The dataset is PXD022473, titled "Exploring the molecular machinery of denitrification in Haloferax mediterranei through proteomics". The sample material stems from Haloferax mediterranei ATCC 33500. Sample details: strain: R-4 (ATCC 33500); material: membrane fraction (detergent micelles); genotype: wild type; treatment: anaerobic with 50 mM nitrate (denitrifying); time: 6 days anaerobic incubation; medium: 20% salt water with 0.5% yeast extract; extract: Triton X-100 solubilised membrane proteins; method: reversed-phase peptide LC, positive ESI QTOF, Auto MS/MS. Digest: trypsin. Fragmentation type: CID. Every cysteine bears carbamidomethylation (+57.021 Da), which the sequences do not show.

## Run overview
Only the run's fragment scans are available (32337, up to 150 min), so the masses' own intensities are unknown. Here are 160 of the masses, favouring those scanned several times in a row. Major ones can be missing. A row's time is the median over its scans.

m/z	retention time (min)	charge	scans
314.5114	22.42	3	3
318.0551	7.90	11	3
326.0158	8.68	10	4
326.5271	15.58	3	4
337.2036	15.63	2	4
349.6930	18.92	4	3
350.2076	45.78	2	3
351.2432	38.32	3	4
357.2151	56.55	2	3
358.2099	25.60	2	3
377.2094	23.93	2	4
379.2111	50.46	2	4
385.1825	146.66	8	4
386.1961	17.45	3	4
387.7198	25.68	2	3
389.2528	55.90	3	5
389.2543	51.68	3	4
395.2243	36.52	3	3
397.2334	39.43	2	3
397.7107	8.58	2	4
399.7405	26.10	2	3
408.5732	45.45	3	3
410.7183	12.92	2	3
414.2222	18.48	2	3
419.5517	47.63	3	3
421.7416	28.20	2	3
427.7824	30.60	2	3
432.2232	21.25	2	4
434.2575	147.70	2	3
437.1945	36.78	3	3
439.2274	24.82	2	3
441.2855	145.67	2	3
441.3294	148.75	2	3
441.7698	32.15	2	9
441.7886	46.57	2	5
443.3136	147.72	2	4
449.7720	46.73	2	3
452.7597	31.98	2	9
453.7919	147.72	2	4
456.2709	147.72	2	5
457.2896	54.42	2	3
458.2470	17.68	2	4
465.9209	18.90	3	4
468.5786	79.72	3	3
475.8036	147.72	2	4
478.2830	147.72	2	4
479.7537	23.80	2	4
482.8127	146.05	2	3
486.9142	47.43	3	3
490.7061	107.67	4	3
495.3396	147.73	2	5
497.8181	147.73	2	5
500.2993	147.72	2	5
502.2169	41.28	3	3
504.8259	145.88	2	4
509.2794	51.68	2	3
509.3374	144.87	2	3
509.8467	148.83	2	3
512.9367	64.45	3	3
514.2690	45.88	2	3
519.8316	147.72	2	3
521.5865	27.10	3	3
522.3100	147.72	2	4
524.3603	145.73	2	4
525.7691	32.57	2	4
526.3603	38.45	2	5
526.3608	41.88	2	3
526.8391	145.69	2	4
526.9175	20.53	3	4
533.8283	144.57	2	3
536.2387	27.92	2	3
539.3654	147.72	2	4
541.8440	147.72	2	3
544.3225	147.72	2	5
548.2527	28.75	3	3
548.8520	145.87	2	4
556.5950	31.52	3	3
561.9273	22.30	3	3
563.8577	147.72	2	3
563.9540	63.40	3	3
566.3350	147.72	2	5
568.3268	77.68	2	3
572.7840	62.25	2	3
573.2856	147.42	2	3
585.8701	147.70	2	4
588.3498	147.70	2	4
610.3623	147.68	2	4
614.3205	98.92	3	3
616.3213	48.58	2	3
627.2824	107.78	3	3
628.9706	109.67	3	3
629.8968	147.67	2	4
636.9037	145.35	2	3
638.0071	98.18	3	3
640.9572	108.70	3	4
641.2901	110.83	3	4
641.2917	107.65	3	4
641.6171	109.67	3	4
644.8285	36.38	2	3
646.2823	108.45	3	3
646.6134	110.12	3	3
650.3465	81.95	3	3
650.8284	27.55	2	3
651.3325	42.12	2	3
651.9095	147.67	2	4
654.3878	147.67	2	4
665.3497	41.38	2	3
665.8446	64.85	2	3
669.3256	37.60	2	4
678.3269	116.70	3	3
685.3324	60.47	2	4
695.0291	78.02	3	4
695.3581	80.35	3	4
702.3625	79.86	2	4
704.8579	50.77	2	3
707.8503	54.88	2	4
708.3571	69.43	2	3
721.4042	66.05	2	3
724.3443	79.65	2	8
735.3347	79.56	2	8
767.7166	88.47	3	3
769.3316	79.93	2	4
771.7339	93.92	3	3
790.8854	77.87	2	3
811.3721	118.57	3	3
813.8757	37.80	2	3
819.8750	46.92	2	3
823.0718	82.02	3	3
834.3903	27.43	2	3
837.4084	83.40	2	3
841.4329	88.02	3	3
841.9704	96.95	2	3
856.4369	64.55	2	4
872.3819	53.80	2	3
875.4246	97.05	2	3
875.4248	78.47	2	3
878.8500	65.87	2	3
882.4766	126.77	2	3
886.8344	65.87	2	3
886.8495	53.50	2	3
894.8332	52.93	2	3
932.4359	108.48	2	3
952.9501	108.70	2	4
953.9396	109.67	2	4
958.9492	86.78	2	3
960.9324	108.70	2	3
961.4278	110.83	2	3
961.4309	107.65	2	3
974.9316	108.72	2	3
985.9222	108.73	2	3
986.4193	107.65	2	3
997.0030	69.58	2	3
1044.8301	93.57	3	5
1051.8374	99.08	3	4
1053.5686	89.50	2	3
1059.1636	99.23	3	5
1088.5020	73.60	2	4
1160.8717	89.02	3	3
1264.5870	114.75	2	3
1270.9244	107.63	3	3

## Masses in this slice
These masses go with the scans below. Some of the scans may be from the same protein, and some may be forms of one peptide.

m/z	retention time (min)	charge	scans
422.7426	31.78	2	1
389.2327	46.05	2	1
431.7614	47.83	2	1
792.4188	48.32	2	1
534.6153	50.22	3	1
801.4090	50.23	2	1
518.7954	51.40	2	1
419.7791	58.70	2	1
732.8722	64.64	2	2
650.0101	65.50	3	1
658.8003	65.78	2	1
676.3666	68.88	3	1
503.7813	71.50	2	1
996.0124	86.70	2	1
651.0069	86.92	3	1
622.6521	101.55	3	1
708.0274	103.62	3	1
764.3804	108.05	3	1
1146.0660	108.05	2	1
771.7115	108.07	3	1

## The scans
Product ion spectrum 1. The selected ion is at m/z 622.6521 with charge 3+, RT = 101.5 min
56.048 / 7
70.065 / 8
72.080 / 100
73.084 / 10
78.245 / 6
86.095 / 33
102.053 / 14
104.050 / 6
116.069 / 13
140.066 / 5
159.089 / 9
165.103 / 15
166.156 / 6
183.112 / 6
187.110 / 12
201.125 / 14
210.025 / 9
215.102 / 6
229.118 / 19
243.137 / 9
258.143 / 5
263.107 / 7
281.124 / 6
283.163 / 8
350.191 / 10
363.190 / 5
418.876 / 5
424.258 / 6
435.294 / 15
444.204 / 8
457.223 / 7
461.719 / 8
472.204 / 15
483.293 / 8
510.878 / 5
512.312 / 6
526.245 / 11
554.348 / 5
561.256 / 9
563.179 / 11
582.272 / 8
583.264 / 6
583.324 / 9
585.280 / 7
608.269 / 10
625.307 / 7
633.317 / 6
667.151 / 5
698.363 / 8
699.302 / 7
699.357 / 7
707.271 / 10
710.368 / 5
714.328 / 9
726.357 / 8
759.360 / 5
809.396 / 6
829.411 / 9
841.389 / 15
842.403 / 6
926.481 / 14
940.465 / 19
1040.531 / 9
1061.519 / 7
Peptide matches:
#1 LDDAGLIEVVDTVYSEK (99%)
Protein: ArsR family regulatory protein (arsR, I3R510)
Marked peaks:
m/z 72.080: imm(V)
m/z 73.084: imm(V) isotope
m/z 86.095: imm(L/I)
m/z 102.053: imm(E)
m/z 201.125: a2+
m/z 215.102: int. VD
m/z 229.118: b2+
m/z 258.143: y2-H2O+
m/z 363.190: y3+
m/z 444.204: a5+
m/z 461.719: y8-H2O++
m/z 472.204: b5+
m/z 526.245: y4+
m/z 585.280: b6+
m/z 625.307: y5+
m/z 698.363: b7+
m/z 726.357: y6+
m/z 809.396: b8-H2O+
m/z 841.389: y7+
m/z 926.481: b9+
m/z 940.465: y8+

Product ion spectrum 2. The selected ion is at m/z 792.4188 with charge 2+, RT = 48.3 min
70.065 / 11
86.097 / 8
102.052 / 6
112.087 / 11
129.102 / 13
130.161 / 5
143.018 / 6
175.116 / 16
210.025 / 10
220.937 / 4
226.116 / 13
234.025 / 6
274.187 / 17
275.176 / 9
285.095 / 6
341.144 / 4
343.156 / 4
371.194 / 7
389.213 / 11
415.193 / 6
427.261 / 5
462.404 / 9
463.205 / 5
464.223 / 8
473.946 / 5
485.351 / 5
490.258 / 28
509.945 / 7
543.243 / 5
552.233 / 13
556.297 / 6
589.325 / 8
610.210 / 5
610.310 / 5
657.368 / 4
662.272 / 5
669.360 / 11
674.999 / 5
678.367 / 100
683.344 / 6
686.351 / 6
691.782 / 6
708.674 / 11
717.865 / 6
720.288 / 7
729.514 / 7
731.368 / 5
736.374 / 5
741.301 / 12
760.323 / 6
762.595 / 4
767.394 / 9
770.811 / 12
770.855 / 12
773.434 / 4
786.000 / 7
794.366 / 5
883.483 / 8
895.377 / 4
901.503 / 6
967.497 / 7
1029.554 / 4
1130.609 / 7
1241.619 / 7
Peptide matches:
#1 IDPQTQQAIVTDVR (90%)
Protein: CRISPR-associated Csh2 family protein (csh2, I3RB28)
Marked peaks:
m/z 70.065: imm(P)
m/z 86.097: imm(L/I)
m/z 112.087: imm(R-NH3)
m/z 175.116: y1+
m/z 226.116: int. PQ
m/z 274.187: y2+
m/z 341.144: int. DPQ
m/z 371.194: y3-H2O+
m/z 389.213: y3+
m/z 490.258: y4+
m/z 589.325: y5+
m/z 669.360: y12-H2O++
m/z 678.367: y12++
m/z 683.344: b6+
m/z 773.434: y7+
m/z 794.366: b7-NH3+
m/z 883.483: y8-H2O+
m/z 901.503: y8+
m/z 1029.554: y9+
m/z 1130.609: y10+
m/z 1241.619: y11-NH3+

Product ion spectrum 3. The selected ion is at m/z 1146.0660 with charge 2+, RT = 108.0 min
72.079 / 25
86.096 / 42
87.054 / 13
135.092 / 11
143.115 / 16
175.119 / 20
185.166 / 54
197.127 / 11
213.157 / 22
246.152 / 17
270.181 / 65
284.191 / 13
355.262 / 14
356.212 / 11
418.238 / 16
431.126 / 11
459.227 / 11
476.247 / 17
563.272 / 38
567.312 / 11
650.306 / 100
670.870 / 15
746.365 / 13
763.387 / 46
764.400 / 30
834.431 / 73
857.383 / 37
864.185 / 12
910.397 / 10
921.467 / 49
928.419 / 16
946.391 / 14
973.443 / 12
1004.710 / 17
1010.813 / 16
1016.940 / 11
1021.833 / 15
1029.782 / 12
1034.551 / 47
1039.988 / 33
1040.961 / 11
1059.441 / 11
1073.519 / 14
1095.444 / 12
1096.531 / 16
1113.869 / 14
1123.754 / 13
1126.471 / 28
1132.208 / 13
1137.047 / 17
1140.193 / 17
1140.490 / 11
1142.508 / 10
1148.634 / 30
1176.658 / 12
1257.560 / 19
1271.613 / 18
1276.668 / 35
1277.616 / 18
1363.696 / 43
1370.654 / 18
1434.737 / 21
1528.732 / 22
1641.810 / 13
Peptide matches:
#1 VIGLDDDEASELLSALSSETAR (99%)
Protein: ArsR family regulatory protein (arsR, I3R510)
Marked peaks:
m/z 72.079: imm(V)
m/z 86.096: imm(L/I)
m/z 175.119: y1+
m/z 185.166: a2+
m/z 213.157: b2+
m/z 246.152: y2+
m/z 270.181: b3+
m/z 459.227: y4-NH3+
m/z 476.247: y4+
m/z 563.272: y5+
m/z 650.306: y6+
m/z 746.365: y7-NH3+
m/z 763.387: y7+
m/z 834.431: y8+
m/z 857.383: b8+
m/z 910.397: b9-H2O+
m/z 921.467: y9+
m/z 928.419: b9+
m/z 1034.551: y10+
m/z 1039.988: y20++
m/z 1096.531: y21++
m/z 1126.471: b11-H2O+
m/z 1137.047: prec-H2O++
m/z 1257.560: b12+
m/z 1276.668: y12+
m/z 1363.696: y13+
m/z 1370.654: b13+
m/z 1434.737: y14+
m/z 1528.732: b15+
m/z 1641.810: b16+

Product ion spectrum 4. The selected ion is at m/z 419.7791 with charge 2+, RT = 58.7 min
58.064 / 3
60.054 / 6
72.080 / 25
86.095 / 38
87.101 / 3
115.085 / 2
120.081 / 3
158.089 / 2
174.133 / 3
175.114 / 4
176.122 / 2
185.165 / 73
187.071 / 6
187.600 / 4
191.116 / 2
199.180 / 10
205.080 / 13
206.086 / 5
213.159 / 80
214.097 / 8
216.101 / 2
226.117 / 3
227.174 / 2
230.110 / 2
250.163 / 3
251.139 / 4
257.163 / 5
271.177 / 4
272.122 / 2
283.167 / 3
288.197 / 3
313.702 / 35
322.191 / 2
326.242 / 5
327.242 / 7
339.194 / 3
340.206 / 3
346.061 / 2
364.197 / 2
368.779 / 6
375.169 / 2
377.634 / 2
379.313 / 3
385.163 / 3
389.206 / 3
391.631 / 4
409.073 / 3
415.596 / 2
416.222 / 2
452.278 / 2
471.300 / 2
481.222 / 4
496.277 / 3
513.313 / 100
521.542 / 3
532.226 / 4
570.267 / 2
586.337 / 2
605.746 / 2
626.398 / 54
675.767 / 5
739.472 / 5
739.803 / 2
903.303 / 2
Peptide matches:
#1 VILPQLR (65%)
Protein: ABC transporter permease (ugpA, I3R8K5), if the peptide is right
Marked peaks:
m/z 72.080: imm(V)
m/z 86.095: imm(L/I)
m/z 185.165: a2+
m/z 199.180: int. IL-CO
m/z 213.159: b2+
m/z 226.117: int. PQ
m/z 227.174: int. IL
m/z 257.163: y4++
m/z 271.177: y2-NH3+
m/z 313.702: y5++
m/z 326.242: b3+
m/z 513.313: y4+
m/z 626.398: y5+
m/z 739.472: y6+

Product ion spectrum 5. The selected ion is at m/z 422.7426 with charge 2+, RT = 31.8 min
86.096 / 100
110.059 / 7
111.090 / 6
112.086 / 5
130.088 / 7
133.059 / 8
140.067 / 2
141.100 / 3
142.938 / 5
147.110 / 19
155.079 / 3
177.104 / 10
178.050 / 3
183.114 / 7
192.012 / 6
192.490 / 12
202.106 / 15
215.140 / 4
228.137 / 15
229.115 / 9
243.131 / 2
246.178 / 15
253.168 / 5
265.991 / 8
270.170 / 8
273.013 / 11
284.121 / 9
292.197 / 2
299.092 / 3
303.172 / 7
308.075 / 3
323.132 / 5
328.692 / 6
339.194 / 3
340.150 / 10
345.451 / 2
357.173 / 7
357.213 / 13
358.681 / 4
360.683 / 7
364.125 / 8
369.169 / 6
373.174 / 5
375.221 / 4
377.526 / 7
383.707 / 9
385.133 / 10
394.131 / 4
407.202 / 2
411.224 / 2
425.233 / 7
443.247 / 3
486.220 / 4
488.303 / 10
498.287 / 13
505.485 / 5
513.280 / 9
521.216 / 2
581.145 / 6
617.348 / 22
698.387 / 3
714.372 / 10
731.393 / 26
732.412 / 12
Peptide matches:
#1 LNELEVK (99%)
Protein: Oxidoreductase (mviM, I3R837)
Marked peaks:
m/z 86.096: imm(L/I)
m/z 130.088: y1-NH3+
m/z 147.110: y1+
m/z 228.137: b2+
m/z 229.115: int. EV
m/z 243.131: int. EL
m/z 246.178: y2+
m/z 340.150: b3-NH3+
m/z 357.173: b3+
m/z 357.213: y3-H2O+
m/z 375.221: y3+
m/z 488.303: y4+
m/z 617.348: y5+
m/z 714.372: y6-NH3+
m/z 731.393: y6+

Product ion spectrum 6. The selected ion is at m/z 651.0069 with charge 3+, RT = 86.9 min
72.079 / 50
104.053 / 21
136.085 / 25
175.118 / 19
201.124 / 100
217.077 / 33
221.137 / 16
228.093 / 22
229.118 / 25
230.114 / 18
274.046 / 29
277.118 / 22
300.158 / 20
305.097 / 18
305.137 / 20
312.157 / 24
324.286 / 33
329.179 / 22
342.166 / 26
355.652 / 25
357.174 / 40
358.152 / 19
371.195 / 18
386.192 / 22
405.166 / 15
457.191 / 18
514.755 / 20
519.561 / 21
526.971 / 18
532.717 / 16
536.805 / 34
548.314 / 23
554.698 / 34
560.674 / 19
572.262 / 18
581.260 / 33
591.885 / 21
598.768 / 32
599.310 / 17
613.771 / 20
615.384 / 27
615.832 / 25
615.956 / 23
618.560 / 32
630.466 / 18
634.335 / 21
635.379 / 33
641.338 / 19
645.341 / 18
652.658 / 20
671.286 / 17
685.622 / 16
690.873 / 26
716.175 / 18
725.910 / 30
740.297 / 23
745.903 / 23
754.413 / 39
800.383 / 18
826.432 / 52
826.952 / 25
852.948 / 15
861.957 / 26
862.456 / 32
Peptide matches:
#1 DLAGSGALGDLGAHTIDLVR (90%)
Protein: Oxidoreductase (mviM, I3R837)
Marked peaks:
m/z 72.079: imm(V)
m/z 175.118: y1+
m/z 201.124: a2+
m/z 229.118: b2+
m/z 300.158: b3+
m/z 329.179: a4+
m/z 357.174: b4+
m/z 572.262: b7+
m/z 615.384: y5+
m/z 645.341: prec-NH3+++
m/z 725.910: y14++
m/z 745.903: y15-NH3++
m/z 754.413: y15++
m/z 826.432: y17++
m/z 852.948: y18-H2O++
m/z 861.957: y18++
m/z 862.456: y18++ isotope

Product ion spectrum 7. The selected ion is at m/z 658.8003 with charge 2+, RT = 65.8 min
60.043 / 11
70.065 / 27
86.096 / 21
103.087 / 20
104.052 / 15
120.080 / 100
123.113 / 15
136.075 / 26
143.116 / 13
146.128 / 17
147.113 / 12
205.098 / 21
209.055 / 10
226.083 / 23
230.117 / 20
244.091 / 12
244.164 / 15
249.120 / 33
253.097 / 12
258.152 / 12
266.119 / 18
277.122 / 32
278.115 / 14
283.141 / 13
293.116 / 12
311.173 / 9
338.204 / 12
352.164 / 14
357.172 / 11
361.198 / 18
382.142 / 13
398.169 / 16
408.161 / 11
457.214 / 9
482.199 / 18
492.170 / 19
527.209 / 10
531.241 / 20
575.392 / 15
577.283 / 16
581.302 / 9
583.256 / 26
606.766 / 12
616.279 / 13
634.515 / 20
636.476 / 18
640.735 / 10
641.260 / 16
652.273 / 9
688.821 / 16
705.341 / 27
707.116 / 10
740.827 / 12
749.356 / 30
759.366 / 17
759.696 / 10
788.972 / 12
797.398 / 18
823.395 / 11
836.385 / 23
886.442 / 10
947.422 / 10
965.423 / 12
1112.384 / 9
Peptide matches:
#1 FGFESTATDWR (99%)
Protein: Oxidoreductase (mviM, I3R837)
Marked peaks:
m/z 60.043: imm(S)
m/z 120.080: imm(F)
m/z 205.098: b2+
m/z 352.164: b3+
m/z 361.198: y2+
m/z 749.356: y6+
m/z 836.385: y7+
m/z 947.422: y8-H2O+
m/z 965.423: y8+

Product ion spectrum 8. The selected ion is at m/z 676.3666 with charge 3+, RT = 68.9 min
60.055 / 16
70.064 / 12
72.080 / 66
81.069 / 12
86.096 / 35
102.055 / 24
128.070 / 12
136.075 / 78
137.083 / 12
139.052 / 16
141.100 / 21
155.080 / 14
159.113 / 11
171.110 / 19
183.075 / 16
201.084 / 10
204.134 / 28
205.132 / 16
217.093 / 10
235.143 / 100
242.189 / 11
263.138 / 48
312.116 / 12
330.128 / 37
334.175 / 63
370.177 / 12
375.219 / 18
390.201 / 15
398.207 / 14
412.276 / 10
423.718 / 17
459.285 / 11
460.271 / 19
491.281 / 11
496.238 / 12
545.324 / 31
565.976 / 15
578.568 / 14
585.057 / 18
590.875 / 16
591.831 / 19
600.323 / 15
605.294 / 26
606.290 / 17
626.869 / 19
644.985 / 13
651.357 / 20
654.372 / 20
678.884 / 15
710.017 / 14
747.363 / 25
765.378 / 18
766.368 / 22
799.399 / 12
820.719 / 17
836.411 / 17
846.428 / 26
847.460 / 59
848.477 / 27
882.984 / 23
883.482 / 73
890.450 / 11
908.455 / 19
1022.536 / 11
Peptide matches:
#1 VYAPADRPLVVVAAAEETR (90%)
Protein: ArsR family regulatory protein (arsR, I3R510)
Marked peaks:
m/z 70.064: imm(P)
m/z 72.080: imm(V)
m/z 86.096: imm(L/I)
m/z 102.055: imm(E)
m/z 136.075: imm(Y)
m/z 235.143: a2+
m/z 263.138: b2+
m/z 312.116: int. AEE-H2O
m/z 330.128: int. AEE
m/z 334.175: b3+
m/z 423.718: y8++
m/z 605.294: y5+
m/z 747.363: y7+
m/z 846.428: y8+
m/z 847.460: y16++
m/z 882.984: y17++

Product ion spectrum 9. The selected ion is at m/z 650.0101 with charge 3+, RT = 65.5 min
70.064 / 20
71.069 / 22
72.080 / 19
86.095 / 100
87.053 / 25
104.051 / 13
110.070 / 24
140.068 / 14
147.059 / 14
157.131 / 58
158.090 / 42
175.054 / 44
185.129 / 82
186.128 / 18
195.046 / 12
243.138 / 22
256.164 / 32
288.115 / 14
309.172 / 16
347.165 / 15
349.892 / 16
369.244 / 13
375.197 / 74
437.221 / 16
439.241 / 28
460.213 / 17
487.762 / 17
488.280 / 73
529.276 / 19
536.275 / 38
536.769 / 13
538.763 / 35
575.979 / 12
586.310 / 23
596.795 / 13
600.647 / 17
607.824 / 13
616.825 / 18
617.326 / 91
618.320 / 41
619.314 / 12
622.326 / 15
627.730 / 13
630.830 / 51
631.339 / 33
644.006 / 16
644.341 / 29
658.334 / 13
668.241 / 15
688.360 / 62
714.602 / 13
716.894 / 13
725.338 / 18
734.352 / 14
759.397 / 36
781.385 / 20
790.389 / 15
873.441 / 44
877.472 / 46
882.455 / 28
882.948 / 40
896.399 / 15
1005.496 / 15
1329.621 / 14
Peptide matches:
#1 ALALLHEEPTNAAELAER (99%)
Protein: ArsR family regulatory protein (arsR, I3R510)
Marked peaks:
m/z 70.064: imm(P)
m/z 86.095: imm(L/I)
m/z 110.070: imm(H)
m/z 157.131: a2+
m/z 158.090: y1-NH3+
m/z 185.129: b2+
m/z 256.164: b3+
m/z 369.244: b4+
m/z 375.197: y3+
m/z 437.221: y8++
m/z 439.241: b8++
m/z 487.762: b9++
m/z 488.280: y4+
m/z 536.275: y10++
m/z 586.310: b11-H2O++
m/z 617.326: y5+
m/z 622.326: b12-NH3++
m/z 630.830: b12++
m/z 644.006: prec-H2O+++
m/z 644.341: prec-NH3+++
m/z 688.360: y6+
m/z 725.338: y13-NH3++
m/z 759.397: y7+
m/z 781.385: y14-H2O++
m/z 790.389: y14++
m/z 873.441: y8+
m/z 877.472: b8+
m/z 882.455: y16++
m/z 1329.621: y12+

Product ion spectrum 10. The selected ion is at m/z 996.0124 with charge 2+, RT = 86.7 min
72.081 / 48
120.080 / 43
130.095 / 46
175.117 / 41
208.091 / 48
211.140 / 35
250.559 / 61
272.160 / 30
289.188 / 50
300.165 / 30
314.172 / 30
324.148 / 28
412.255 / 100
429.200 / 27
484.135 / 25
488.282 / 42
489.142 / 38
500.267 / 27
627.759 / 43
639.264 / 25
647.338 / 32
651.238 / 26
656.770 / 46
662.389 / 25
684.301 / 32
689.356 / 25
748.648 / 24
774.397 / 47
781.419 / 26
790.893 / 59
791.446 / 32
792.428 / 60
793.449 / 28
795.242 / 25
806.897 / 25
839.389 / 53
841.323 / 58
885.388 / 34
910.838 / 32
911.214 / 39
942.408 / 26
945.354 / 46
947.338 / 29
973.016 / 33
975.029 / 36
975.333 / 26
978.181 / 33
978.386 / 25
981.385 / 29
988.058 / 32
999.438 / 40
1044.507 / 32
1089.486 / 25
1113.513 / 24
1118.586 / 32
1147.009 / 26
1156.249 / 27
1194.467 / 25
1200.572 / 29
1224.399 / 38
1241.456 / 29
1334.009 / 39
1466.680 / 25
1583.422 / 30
Peptide matches:
#1 (+43.01)-ALALLHEEPTNAAELAER (35%)
Protein: ArsR family regulatory protein (arsR, I3R510), if the peptide is right
Marked peaks:
m/z 175.117: y1+
m/z 412.255: b4+
m/z 488.282: y4+
m/z 500.267: b9-H2O++
m/z 662.389: b6+
m/z 791.446: b7+
m/z 1118.586: b10+
m/z 1200.572: y11+
m/z 1466.680: y13+

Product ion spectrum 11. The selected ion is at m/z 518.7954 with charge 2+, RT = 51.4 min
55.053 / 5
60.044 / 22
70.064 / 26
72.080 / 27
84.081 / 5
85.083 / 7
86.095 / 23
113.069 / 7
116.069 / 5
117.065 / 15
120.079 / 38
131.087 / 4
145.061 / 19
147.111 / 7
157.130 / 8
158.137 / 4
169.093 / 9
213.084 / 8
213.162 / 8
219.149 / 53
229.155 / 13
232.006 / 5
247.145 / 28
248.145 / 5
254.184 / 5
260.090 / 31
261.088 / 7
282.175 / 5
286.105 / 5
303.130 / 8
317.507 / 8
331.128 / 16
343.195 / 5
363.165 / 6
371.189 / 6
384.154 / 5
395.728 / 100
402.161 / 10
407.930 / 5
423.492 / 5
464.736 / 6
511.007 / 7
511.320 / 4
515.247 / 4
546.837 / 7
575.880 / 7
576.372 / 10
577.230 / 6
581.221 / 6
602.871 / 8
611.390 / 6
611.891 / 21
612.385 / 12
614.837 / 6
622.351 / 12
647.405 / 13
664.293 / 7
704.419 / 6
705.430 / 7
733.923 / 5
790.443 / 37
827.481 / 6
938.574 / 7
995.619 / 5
Peptide matches:
#1 FVPAIQYAK (70%)
Protein: Oxidoreductase (mviM, I3R837), if the peptide is right
Marked peaks:
m/z 70.064: imm(P)
m/z 72.080: imm(V)
m/z 84.081: imm(K-NH3)
m/z 86.095: imm(L/I)
m/z 120.079: imm(F)
m/z 147.111: y1+
m/z 219.149: a2+
m/z 247.145: b2+
m/z 363.165: int. QYA
m/z 395.728: y7++
m/z 622.351: y5+
m/z 790.443: y7+

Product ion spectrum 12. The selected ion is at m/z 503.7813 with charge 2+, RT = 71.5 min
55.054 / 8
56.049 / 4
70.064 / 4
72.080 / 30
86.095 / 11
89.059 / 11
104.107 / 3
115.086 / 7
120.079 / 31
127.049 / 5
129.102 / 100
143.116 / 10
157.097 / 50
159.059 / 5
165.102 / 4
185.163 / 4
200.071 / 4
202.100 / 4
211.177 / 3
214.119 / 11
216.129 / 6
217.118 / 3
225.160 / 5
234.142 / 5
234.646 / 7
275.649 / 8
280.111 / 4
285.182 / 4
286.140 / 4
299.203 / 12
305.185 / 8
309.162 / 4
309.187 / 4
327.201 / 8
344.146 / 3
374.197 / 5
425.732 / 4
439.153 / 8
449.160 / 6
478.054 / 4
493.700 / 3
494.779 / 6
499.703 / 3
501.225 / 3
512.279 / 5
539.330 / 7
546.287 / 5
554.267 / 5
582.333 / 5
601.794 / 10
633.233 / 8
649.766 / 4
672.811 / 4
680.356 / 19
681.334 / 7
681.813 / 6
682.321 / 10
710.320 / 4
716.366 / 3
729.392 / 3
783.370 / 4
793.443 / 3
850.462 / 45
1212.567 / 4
Peptide matches:
#1 GVGLDFLASK (99%)
Protein: ABC transporter permease (ugpA, I3R8K5)
Marked peaks:
m/z 72.080: imm(V)
m/z 86.095: imm(L/I)
m/z 120.079: imm(F)
m/z 129.102: a2+
m/z 157.097: b2+
m/z 214.119: b3+
m/z 216.129: y2-H2O+
m/z 217.118: y2-NH3+
m/z 234.142: y2+
m/z 286.140: int. GLD
m/z 305.185: y3+
m/z 309.187: b4-H2O+
m/z 327.201: b4+
m/z 425.732: y8++
m/z 494.779: prec-H2O++
m/z 680.356: y6+
m/z 793.443: y7+
m/z 850.462: y8+

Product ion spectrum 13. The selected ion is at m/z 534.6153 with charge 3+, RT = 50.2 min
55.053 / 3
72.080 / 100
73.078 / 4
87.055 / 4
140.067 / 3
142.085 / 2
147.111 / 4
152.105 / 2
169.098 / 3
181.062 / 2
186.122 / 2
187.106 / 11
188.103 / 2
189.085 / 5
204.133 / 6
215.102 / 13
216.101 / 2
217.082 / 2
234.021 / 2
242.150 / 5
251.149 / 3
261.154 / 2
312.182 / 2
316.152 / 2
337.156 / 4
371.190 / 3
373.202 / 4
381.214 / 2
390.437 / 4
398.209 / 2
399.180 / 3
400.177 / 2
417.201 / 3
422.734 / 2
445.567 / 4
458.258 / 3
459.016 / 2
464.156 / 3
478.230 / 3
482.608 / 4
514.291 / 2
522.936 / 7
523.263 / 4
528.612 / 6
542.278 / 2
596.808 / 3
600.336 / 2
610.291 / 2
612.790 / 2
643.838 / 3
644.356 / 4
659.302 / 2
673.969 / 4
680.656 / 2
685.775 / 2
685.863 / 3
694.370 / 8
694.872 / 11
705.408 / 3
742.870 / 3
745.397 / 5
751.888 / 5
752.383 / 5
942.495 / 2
Peptide matches:
#1 VDTSLQNVQYHLGK (99%)
Protein: ArsR family regulatory protein (arsR, I3R510)
Marked peaks:
m/z 72.080: imm(V)
m/z 87.055: imm(N)
m/z 147.111: y1+
m/z 186.122: y2-H2O+
m/z 187.106: a2+
m/z 189.085: int. TS
m/z 204.133: y2+
m/z 215.102: b2+
m/z 217.082: int. DT
m/z 242.150: int. LQ
m/z 251.149: int. HL
m/z 316.152: b3+
m/z 373.202: y6++
m/z 422.734: y7++
m/z 528.612: prec-H2O+++
m/z 600.336: y10++
m/z 643.838: y11++
m/z 685.863: y12-NH3++
m/z 694.370: y12++
m/z 694.872: y12++ isotope
m/z 742.870: y13-H2O++
m/z 745.397: y6+
m/z 751.888: y13++
m/z 752.383: y13++ isotope

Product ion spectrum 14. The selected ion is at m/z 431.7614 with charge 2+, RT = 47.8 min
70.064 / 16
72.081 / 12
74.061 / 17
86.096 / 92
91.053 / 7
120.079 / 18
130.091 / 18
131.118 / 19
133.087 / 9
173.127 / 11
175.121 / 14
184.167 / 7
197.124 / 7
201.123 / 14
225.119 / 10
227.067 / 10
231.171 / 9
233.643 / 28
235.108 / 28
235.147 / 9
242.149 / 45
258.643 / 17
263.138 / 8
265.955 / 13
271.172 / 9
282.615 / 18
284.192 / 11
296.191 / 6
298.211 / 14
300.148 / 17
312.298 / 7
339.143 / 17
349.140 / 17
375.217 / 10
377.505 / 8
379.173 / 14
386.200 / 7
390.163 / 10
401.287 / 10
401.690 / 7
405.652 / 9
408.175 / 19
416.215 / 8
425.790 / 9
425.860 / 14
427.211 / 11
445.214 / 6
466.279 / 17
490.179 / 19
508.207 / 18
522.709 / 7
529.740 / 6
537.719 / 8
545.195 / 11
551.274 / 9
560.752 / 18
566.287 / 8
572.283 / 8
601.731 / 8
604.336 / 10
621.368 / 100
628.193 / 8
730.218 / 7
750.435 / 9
Peptide matches:
#1 IQYGLIR (85%)
Protein: CRISPR-associated Csh2 family protein (csh2, I3RB28)
Marked peaks:
m/z 86.096: imm(L/I)
m/z 175.121: y1+
m/z 225.119: b2-NH3+
m/z 242.149: b2+
m/z 271.172: y2-NH3+
m/z 375.217: y6++
m/z 401.287: y3+
m/z 445.214: b4-NH3+
m/z 604.336: y5-NH3+
m/z 621.368: y5+

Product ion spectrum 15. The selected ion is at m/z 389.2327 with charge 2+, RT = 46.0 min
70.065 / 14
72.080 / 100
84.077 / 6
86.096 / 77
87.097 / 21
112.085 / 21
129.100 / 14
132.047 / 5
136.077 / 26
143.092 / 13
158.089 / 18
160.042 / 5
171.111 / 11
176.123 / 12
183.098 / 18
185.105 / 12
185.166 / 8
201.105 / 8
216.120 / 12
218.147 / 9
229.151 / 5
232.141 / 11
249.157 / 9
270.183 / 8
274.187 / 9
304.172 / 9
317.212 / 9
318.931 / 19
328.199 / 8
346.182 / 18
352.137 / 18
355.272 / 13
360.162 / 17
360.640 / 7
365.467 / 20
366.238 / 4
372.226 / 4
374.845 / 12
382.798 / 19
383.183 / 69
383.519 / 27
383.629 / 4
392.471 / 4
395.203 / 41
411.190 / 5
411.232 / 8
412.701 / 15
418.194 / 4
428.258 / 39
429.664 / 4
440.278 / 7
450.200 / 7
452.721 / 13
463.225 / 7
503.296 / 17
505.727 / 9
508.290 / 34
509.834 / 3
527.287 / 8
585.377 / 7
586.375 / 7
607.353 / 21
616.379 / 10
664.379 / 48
Peptide matches:
#1 IGVLGYR (99%)
Protein: Oxidoreductase (mviM, I3R837)
Marked peaks:
m/z 72.080: imm(V)
m/z 86.096: imm(L/I)
m/z 112.085: imm(R-NH3)
m/z 136.077: imm(Y)
m/z 171.111: b2+
m/z 270.183: b3+
m/z 395.203: y3+
m/z 440.278: b5+
m/z 508.290: y4+
m/z 607.353: y5+
m/z 664.379: y6+

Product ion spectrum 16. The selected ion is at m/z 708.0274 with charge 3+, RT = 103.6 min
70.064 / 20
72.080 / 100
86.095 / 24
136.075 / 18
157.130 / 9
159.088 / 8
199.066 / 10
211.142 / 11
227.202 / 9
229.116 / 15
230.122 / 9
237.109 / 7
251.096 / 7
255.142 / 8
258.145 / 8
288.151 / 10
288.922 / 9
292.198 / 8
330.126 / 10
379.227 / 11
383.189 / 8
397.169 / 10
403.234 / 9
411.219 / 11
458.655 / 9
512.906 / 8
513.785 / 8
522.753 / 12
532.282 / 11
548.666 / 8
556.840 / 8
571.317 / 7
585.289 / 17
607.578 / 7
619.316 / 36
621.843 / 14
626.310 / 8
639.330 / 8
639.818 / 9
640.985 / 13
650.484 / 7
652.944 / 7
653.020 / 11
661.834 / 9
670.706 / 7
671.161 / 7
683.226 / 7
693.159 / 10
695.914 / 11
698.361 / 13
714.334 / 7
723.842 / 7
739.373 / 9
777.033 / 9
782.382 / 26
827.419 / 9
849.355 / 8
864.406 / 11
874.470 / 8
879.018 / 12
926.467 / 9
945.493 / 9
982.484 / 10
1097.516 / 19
Against scan 1, this peptide measures about 256.13 Da heavier. Recurring here: scan 1's b2+, b6+, b7+ and b9+. Shifted by that mass: that scan's y3+ to 619.316 (y5+ here), y4+ to 782.382 (y6+ here), y6+ to 982.484 (y8+ here), y7+ to 1097.516 (y9+ here).
Peptide matches:
#1 LDDAGLIEVVDTVYSEK(+43.01)GR (90%)
Protein: ArsR family regulatory protein (arsR, I3R510)
Marked peaks:
m/z 72.080: imm(V)
m/z 86.095: imm(L/I)
m/z 136.075: imm(Y)
m/z 229.116: b2+
m/z 397.169: b4-H2O+
m/z 403.234: y3+
m/z 532.282: y4+
m/z 585.289: b6+
m/z 619.316: y5+
m/z 639.330: y11-H2O++
m/z 639.818: y11-NH3++
m/z 698.361: b7+
m/z 782.382: y6+
m/z 827.419: b8+
m/z 864.406: y7-NH3+
m/z 926.467: b9+
m/z 982.484: y8+
m/z 1097.516: y9+

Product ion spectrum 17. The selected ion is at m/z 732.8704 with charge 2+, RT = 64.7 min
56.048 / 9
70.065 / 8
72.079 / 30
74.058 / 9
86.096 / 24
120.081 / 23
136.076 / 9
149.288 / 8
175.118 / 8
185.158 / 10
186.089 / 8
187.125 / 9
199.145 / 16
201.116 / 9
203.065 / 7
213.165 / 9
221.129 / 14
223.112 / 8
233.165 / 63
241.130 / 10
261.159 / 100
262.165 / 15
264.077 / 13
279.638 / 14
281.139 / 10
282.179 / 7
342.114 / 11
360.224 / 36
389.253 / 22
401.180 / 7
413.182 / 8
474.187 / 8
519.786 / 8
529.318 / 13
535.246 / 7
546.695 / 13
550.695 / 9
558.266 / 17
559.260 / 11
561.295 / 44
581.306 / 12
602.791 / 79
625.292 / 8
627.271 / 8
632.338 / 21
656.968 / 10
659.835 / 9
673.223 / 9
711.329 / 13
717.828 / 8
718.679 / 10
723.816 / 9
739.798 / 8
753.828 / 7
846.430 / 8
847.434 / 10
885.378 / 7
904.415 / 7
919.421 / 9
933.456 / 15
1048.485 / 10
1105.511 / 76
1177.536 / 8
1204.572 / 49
Peptide matches:
#1 FLVGDSDVAGDITR (99%)
Protein: Oxidoreductase (mviM, I3R837)
Marked peaks:
m/z 72.079: imm(V)
m/z 86.096: imm(L/I)
m/z 120.081: imm(F)
m/z 175.118: y1+
m/z 203.065: int. DS
m/z 233.165: a2+
m/z 261.159: b2+
m/z 360.224: b3+
m/z 389.253: y3+
m/z 561.295: y5+
m/z 602.791: y12++
m/z 632.338: y6+
m/z 846.430: y8+
m/z 933.456: y9+
m/z 1048.485: y10+
m/z 1105.511: y11+
m/z 1204.572: y12+

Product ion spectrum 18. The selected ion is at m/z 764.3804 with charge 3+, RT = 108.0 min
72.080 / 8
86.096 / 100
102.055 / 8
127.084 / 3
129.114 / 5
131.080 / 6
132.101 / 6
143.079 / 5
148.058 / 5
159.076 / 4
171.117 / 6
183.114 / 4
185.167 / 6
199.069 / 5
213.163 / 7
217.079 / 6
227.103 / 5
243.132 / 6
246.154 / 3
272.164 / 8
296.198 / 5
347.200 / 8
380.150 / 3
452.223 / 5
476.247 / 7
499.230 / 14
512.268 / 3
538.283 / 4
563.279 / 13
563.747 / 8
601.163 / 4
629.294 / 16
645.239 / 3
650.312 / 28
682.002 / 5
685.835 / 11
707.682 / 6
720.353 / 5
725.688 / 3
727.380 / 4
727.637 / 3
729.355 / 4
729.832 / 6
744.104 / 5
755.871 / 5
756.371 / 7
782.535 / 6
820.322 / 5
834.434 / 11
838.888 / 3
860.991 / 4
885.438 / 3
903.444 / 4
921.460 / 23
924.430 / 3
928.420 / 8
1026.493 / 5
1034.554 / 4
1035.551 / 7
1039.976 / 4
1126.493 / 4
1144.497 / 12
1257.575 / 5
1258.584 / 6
The same neutral mass as scan 3, at another charge and at about the same time. Recurring here: that scan's y2+, y4+, y5+, y6+, y8+, y9+, y10+ and y20++.
Peptide matches:
#1 VIGLDDDEASELLSALSSETAR (99%)
Protein: ArsR family regulatory protein (arsR, I3R510)
Marked peaks:
m/z 72.080: imm(V)
m/z 86.096: imm(L/I)
m/z 102.055: imm(E)
m/z 129.114: imm(R)
m/z 131.080: int. AS-CO
m/z 159.076: int. AS
m/z 185.167: a2+
m/z 213.163: b2+
m/z 243.132: int. EL
m/z 246.154: y2+
m/z 347.200: y3+
m/z 452.223: y9-H2O++
m/z 476.247: y4+
m/z 563.279: y5+
m/z 650.312: y6+
m/z 834.434: y8+
m/z 903.444: y9-H2O+
m/z 921.460: y9+
m/z 928.420: b9+
m/z 1034.554: y10+
m/z 1039.976: y20++
m/z 1126.493: b11-H2O+
m/z 1144.497: b11+
m/z 1257.575: b12+
m/z 1258.584: b12+ isotope

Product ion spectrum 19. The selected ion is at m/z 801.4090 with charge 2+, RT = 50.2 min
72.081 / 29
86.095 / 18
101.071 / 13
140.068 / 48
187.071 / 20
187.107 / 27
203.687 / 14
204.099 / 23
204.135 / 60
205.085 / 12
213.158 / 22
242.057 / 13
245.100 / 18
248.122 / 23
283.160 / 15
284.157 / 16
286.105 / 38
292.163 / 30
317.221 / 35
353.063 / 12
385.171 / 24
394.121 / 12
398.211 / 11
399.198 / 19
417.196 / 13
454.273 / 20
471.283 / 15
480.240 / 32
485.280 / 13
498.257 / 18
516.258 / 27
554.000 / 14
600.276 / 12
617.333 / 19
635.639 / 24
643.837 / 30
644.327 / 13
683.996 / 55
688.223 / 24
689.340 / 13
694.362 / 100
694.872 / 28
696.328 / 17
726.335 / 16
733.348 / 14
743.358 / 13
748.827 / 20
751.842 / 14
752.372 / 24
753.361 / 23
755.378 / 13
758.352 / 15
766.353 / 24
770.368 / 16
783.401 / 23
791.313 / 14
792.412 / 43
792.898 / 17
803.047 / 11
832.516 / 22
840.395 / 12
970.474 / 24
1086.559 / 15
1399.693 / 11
Same neutral mass as scan 13, at another charge and at about the same time. Recurring here: scan 13's y2+, y11++ and y12++.
Peptide matches:
#1 VDTSLQNVQYHLGK (90%)
Protein: ArsR family regulatory protein (arsR, I3R510)
Marked peaks:
m/z 72.081: imm(V)
m/z 86.095: imm(L/I)
m/z 101.071: imm(Q)
m/z 187.107: a2+
m/z 204.135: y2+
m/z 317.221: y3+
m/z 385.171: b4-H2O+
m/z 417.196: int. DTSL
m/z 454.273: y4+
m/z 498.257: b5-H2O+
m/z 516.258: b5+
m/z 617.333: y5+
m/z 643.837: y11++
m/z 644.327: b6+
m/z 694.362: y12++
m/z 743.358: y13-NH3++
m/z 758.352: b7+
m/z 792.412: prec-H2O++
m/z 792.898: prec-NH3++
m/z 840.395: b8-NH3+
m/z 1086.559: y9+

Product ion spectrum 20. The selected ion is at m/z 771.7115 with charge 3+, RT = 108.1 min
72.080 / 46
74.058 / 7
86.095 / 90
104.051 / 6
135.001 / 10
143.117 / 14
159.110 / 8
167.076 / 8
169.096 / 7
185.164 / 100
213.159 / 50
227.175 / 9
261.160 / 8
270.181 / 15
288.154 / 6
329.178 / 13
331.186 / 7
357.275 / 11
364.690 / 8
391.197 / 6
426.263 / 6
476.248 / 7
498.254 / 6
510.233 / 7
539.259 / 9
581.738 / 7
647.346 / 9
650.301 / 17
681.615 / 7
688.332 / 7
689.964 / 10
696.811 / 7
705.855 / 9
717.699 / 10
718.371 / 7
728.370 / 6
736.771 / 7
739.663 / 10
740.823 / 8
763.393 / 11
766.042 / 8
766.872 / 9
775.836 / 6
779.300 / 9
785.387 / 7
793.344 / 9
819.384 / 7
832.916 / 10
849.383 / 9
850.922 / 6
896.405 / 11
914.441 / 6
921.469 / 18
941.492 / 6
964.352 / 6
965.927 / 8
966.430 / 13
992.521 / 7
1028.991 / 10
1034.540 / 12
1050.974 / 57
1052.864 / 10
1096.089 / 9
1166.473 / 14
Peptide matches:
#1 VIGLDDDEASELLSALSSETAR + a sodium ion in place of a proton (+21.982 Da) (site open) (40%)
Protein: ArsR family regulatory protein (arsR, I3R510), if the peptide is right
Marked peaks:
m/z 72.080: imm(V)
m/z 86.095: imm(L/I)
m/z 185.164: a2+
m/z 213.159: b2+
m/z 227.175: int. LL
m/z 270.181: b3+
m/z 288.154: int. LSS
m/z 476.248: y4+
m/z 650.301: y6+
m/z 763.393: y7+
m/z 766.042: prec-NH3+++
m/z 921.469: y9+
m/z 965.927: y18++
m/z 966.430: y18++ isotope
m/z 1034.540: y10+
m/z 1050.974: y20++
m/z 1166.473: b11+

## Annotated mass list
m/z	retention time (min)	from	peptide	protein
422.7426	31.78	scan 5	LNELEVK	mviM
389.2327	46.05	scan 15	IGVLGYR	mviM
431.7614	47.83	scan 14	IQYGLIR	csh2
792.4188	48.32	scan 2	IDPQTQQAIVTDVR	csh2
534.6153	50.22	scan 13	VDTSLQNVQYHLGK	arsR
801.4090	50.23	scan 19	VDTSLQNVQYHLGK	arsR
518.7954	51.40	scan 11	FVPAIQYAK (uncertain)	mviM, if the peptide is right
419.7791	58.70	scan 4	VILPQLR (uncertain)	ugpA, if the peptide is right
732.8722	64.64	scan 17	FLVGDSDVAGDITR	mviM
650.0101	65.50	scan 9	ALALLHEEPTNAAELAER	arsR
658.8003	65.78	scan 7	FGFESTATDWR	mviM
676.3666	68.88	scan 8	VYAPADRPLVVVAAAEETR	arsR
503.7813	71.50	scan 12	GVGLDFLASK	ugpA
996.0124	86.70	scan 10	(+43.01)-ALALLHEEPTNAAELAER (only a guess)	arsR, if the peptide is right
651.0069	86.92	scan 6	DLAGSGALGDLGAHTIDLVR	mviM
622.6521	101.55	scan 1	LDDAGLIEVVDTVYSEK	arsR
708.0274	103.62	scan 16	LDDAGLIEVVDTVYSEK(+43.01)GR	arsR
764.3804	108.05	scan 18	VIGLDDDEASELLSALSSETAR	arsR
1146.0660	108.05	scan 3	VIGLDDDEASELLSALSSETAR	arsR
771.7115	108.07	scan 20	VIGLDDDEASELLSALSSETAR plus a sodium ion in place of a proton (+21.982 Da), site not determined (only a guess)	arsR, if the peptide is right

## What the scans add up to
- Scans 1, 3, 8, 9, 13, 16, 18 and 19: 6 peptides of ArsR family regulatory protein (arsR, I3R510). These scans cover residues 21-42, 44-94 and 98-116 of its 206 residues. Scans 10 and 20 may belong here too.
- Scans 2 and 14: 2 peptides of CRISPR-associated Csh2 family protein (csh2, I3RB28). These scans cover residues 38-51 and 186-192 of its 351 residues.
- Scans 5, 6, 7, 15 and 17: 5 peptides of Oxidoreductase (mviM, I3R837). These scans cover residues 7-13, 56-66, 178-211 and 285-291 of its 389 residues. Scan 11 may belong here too.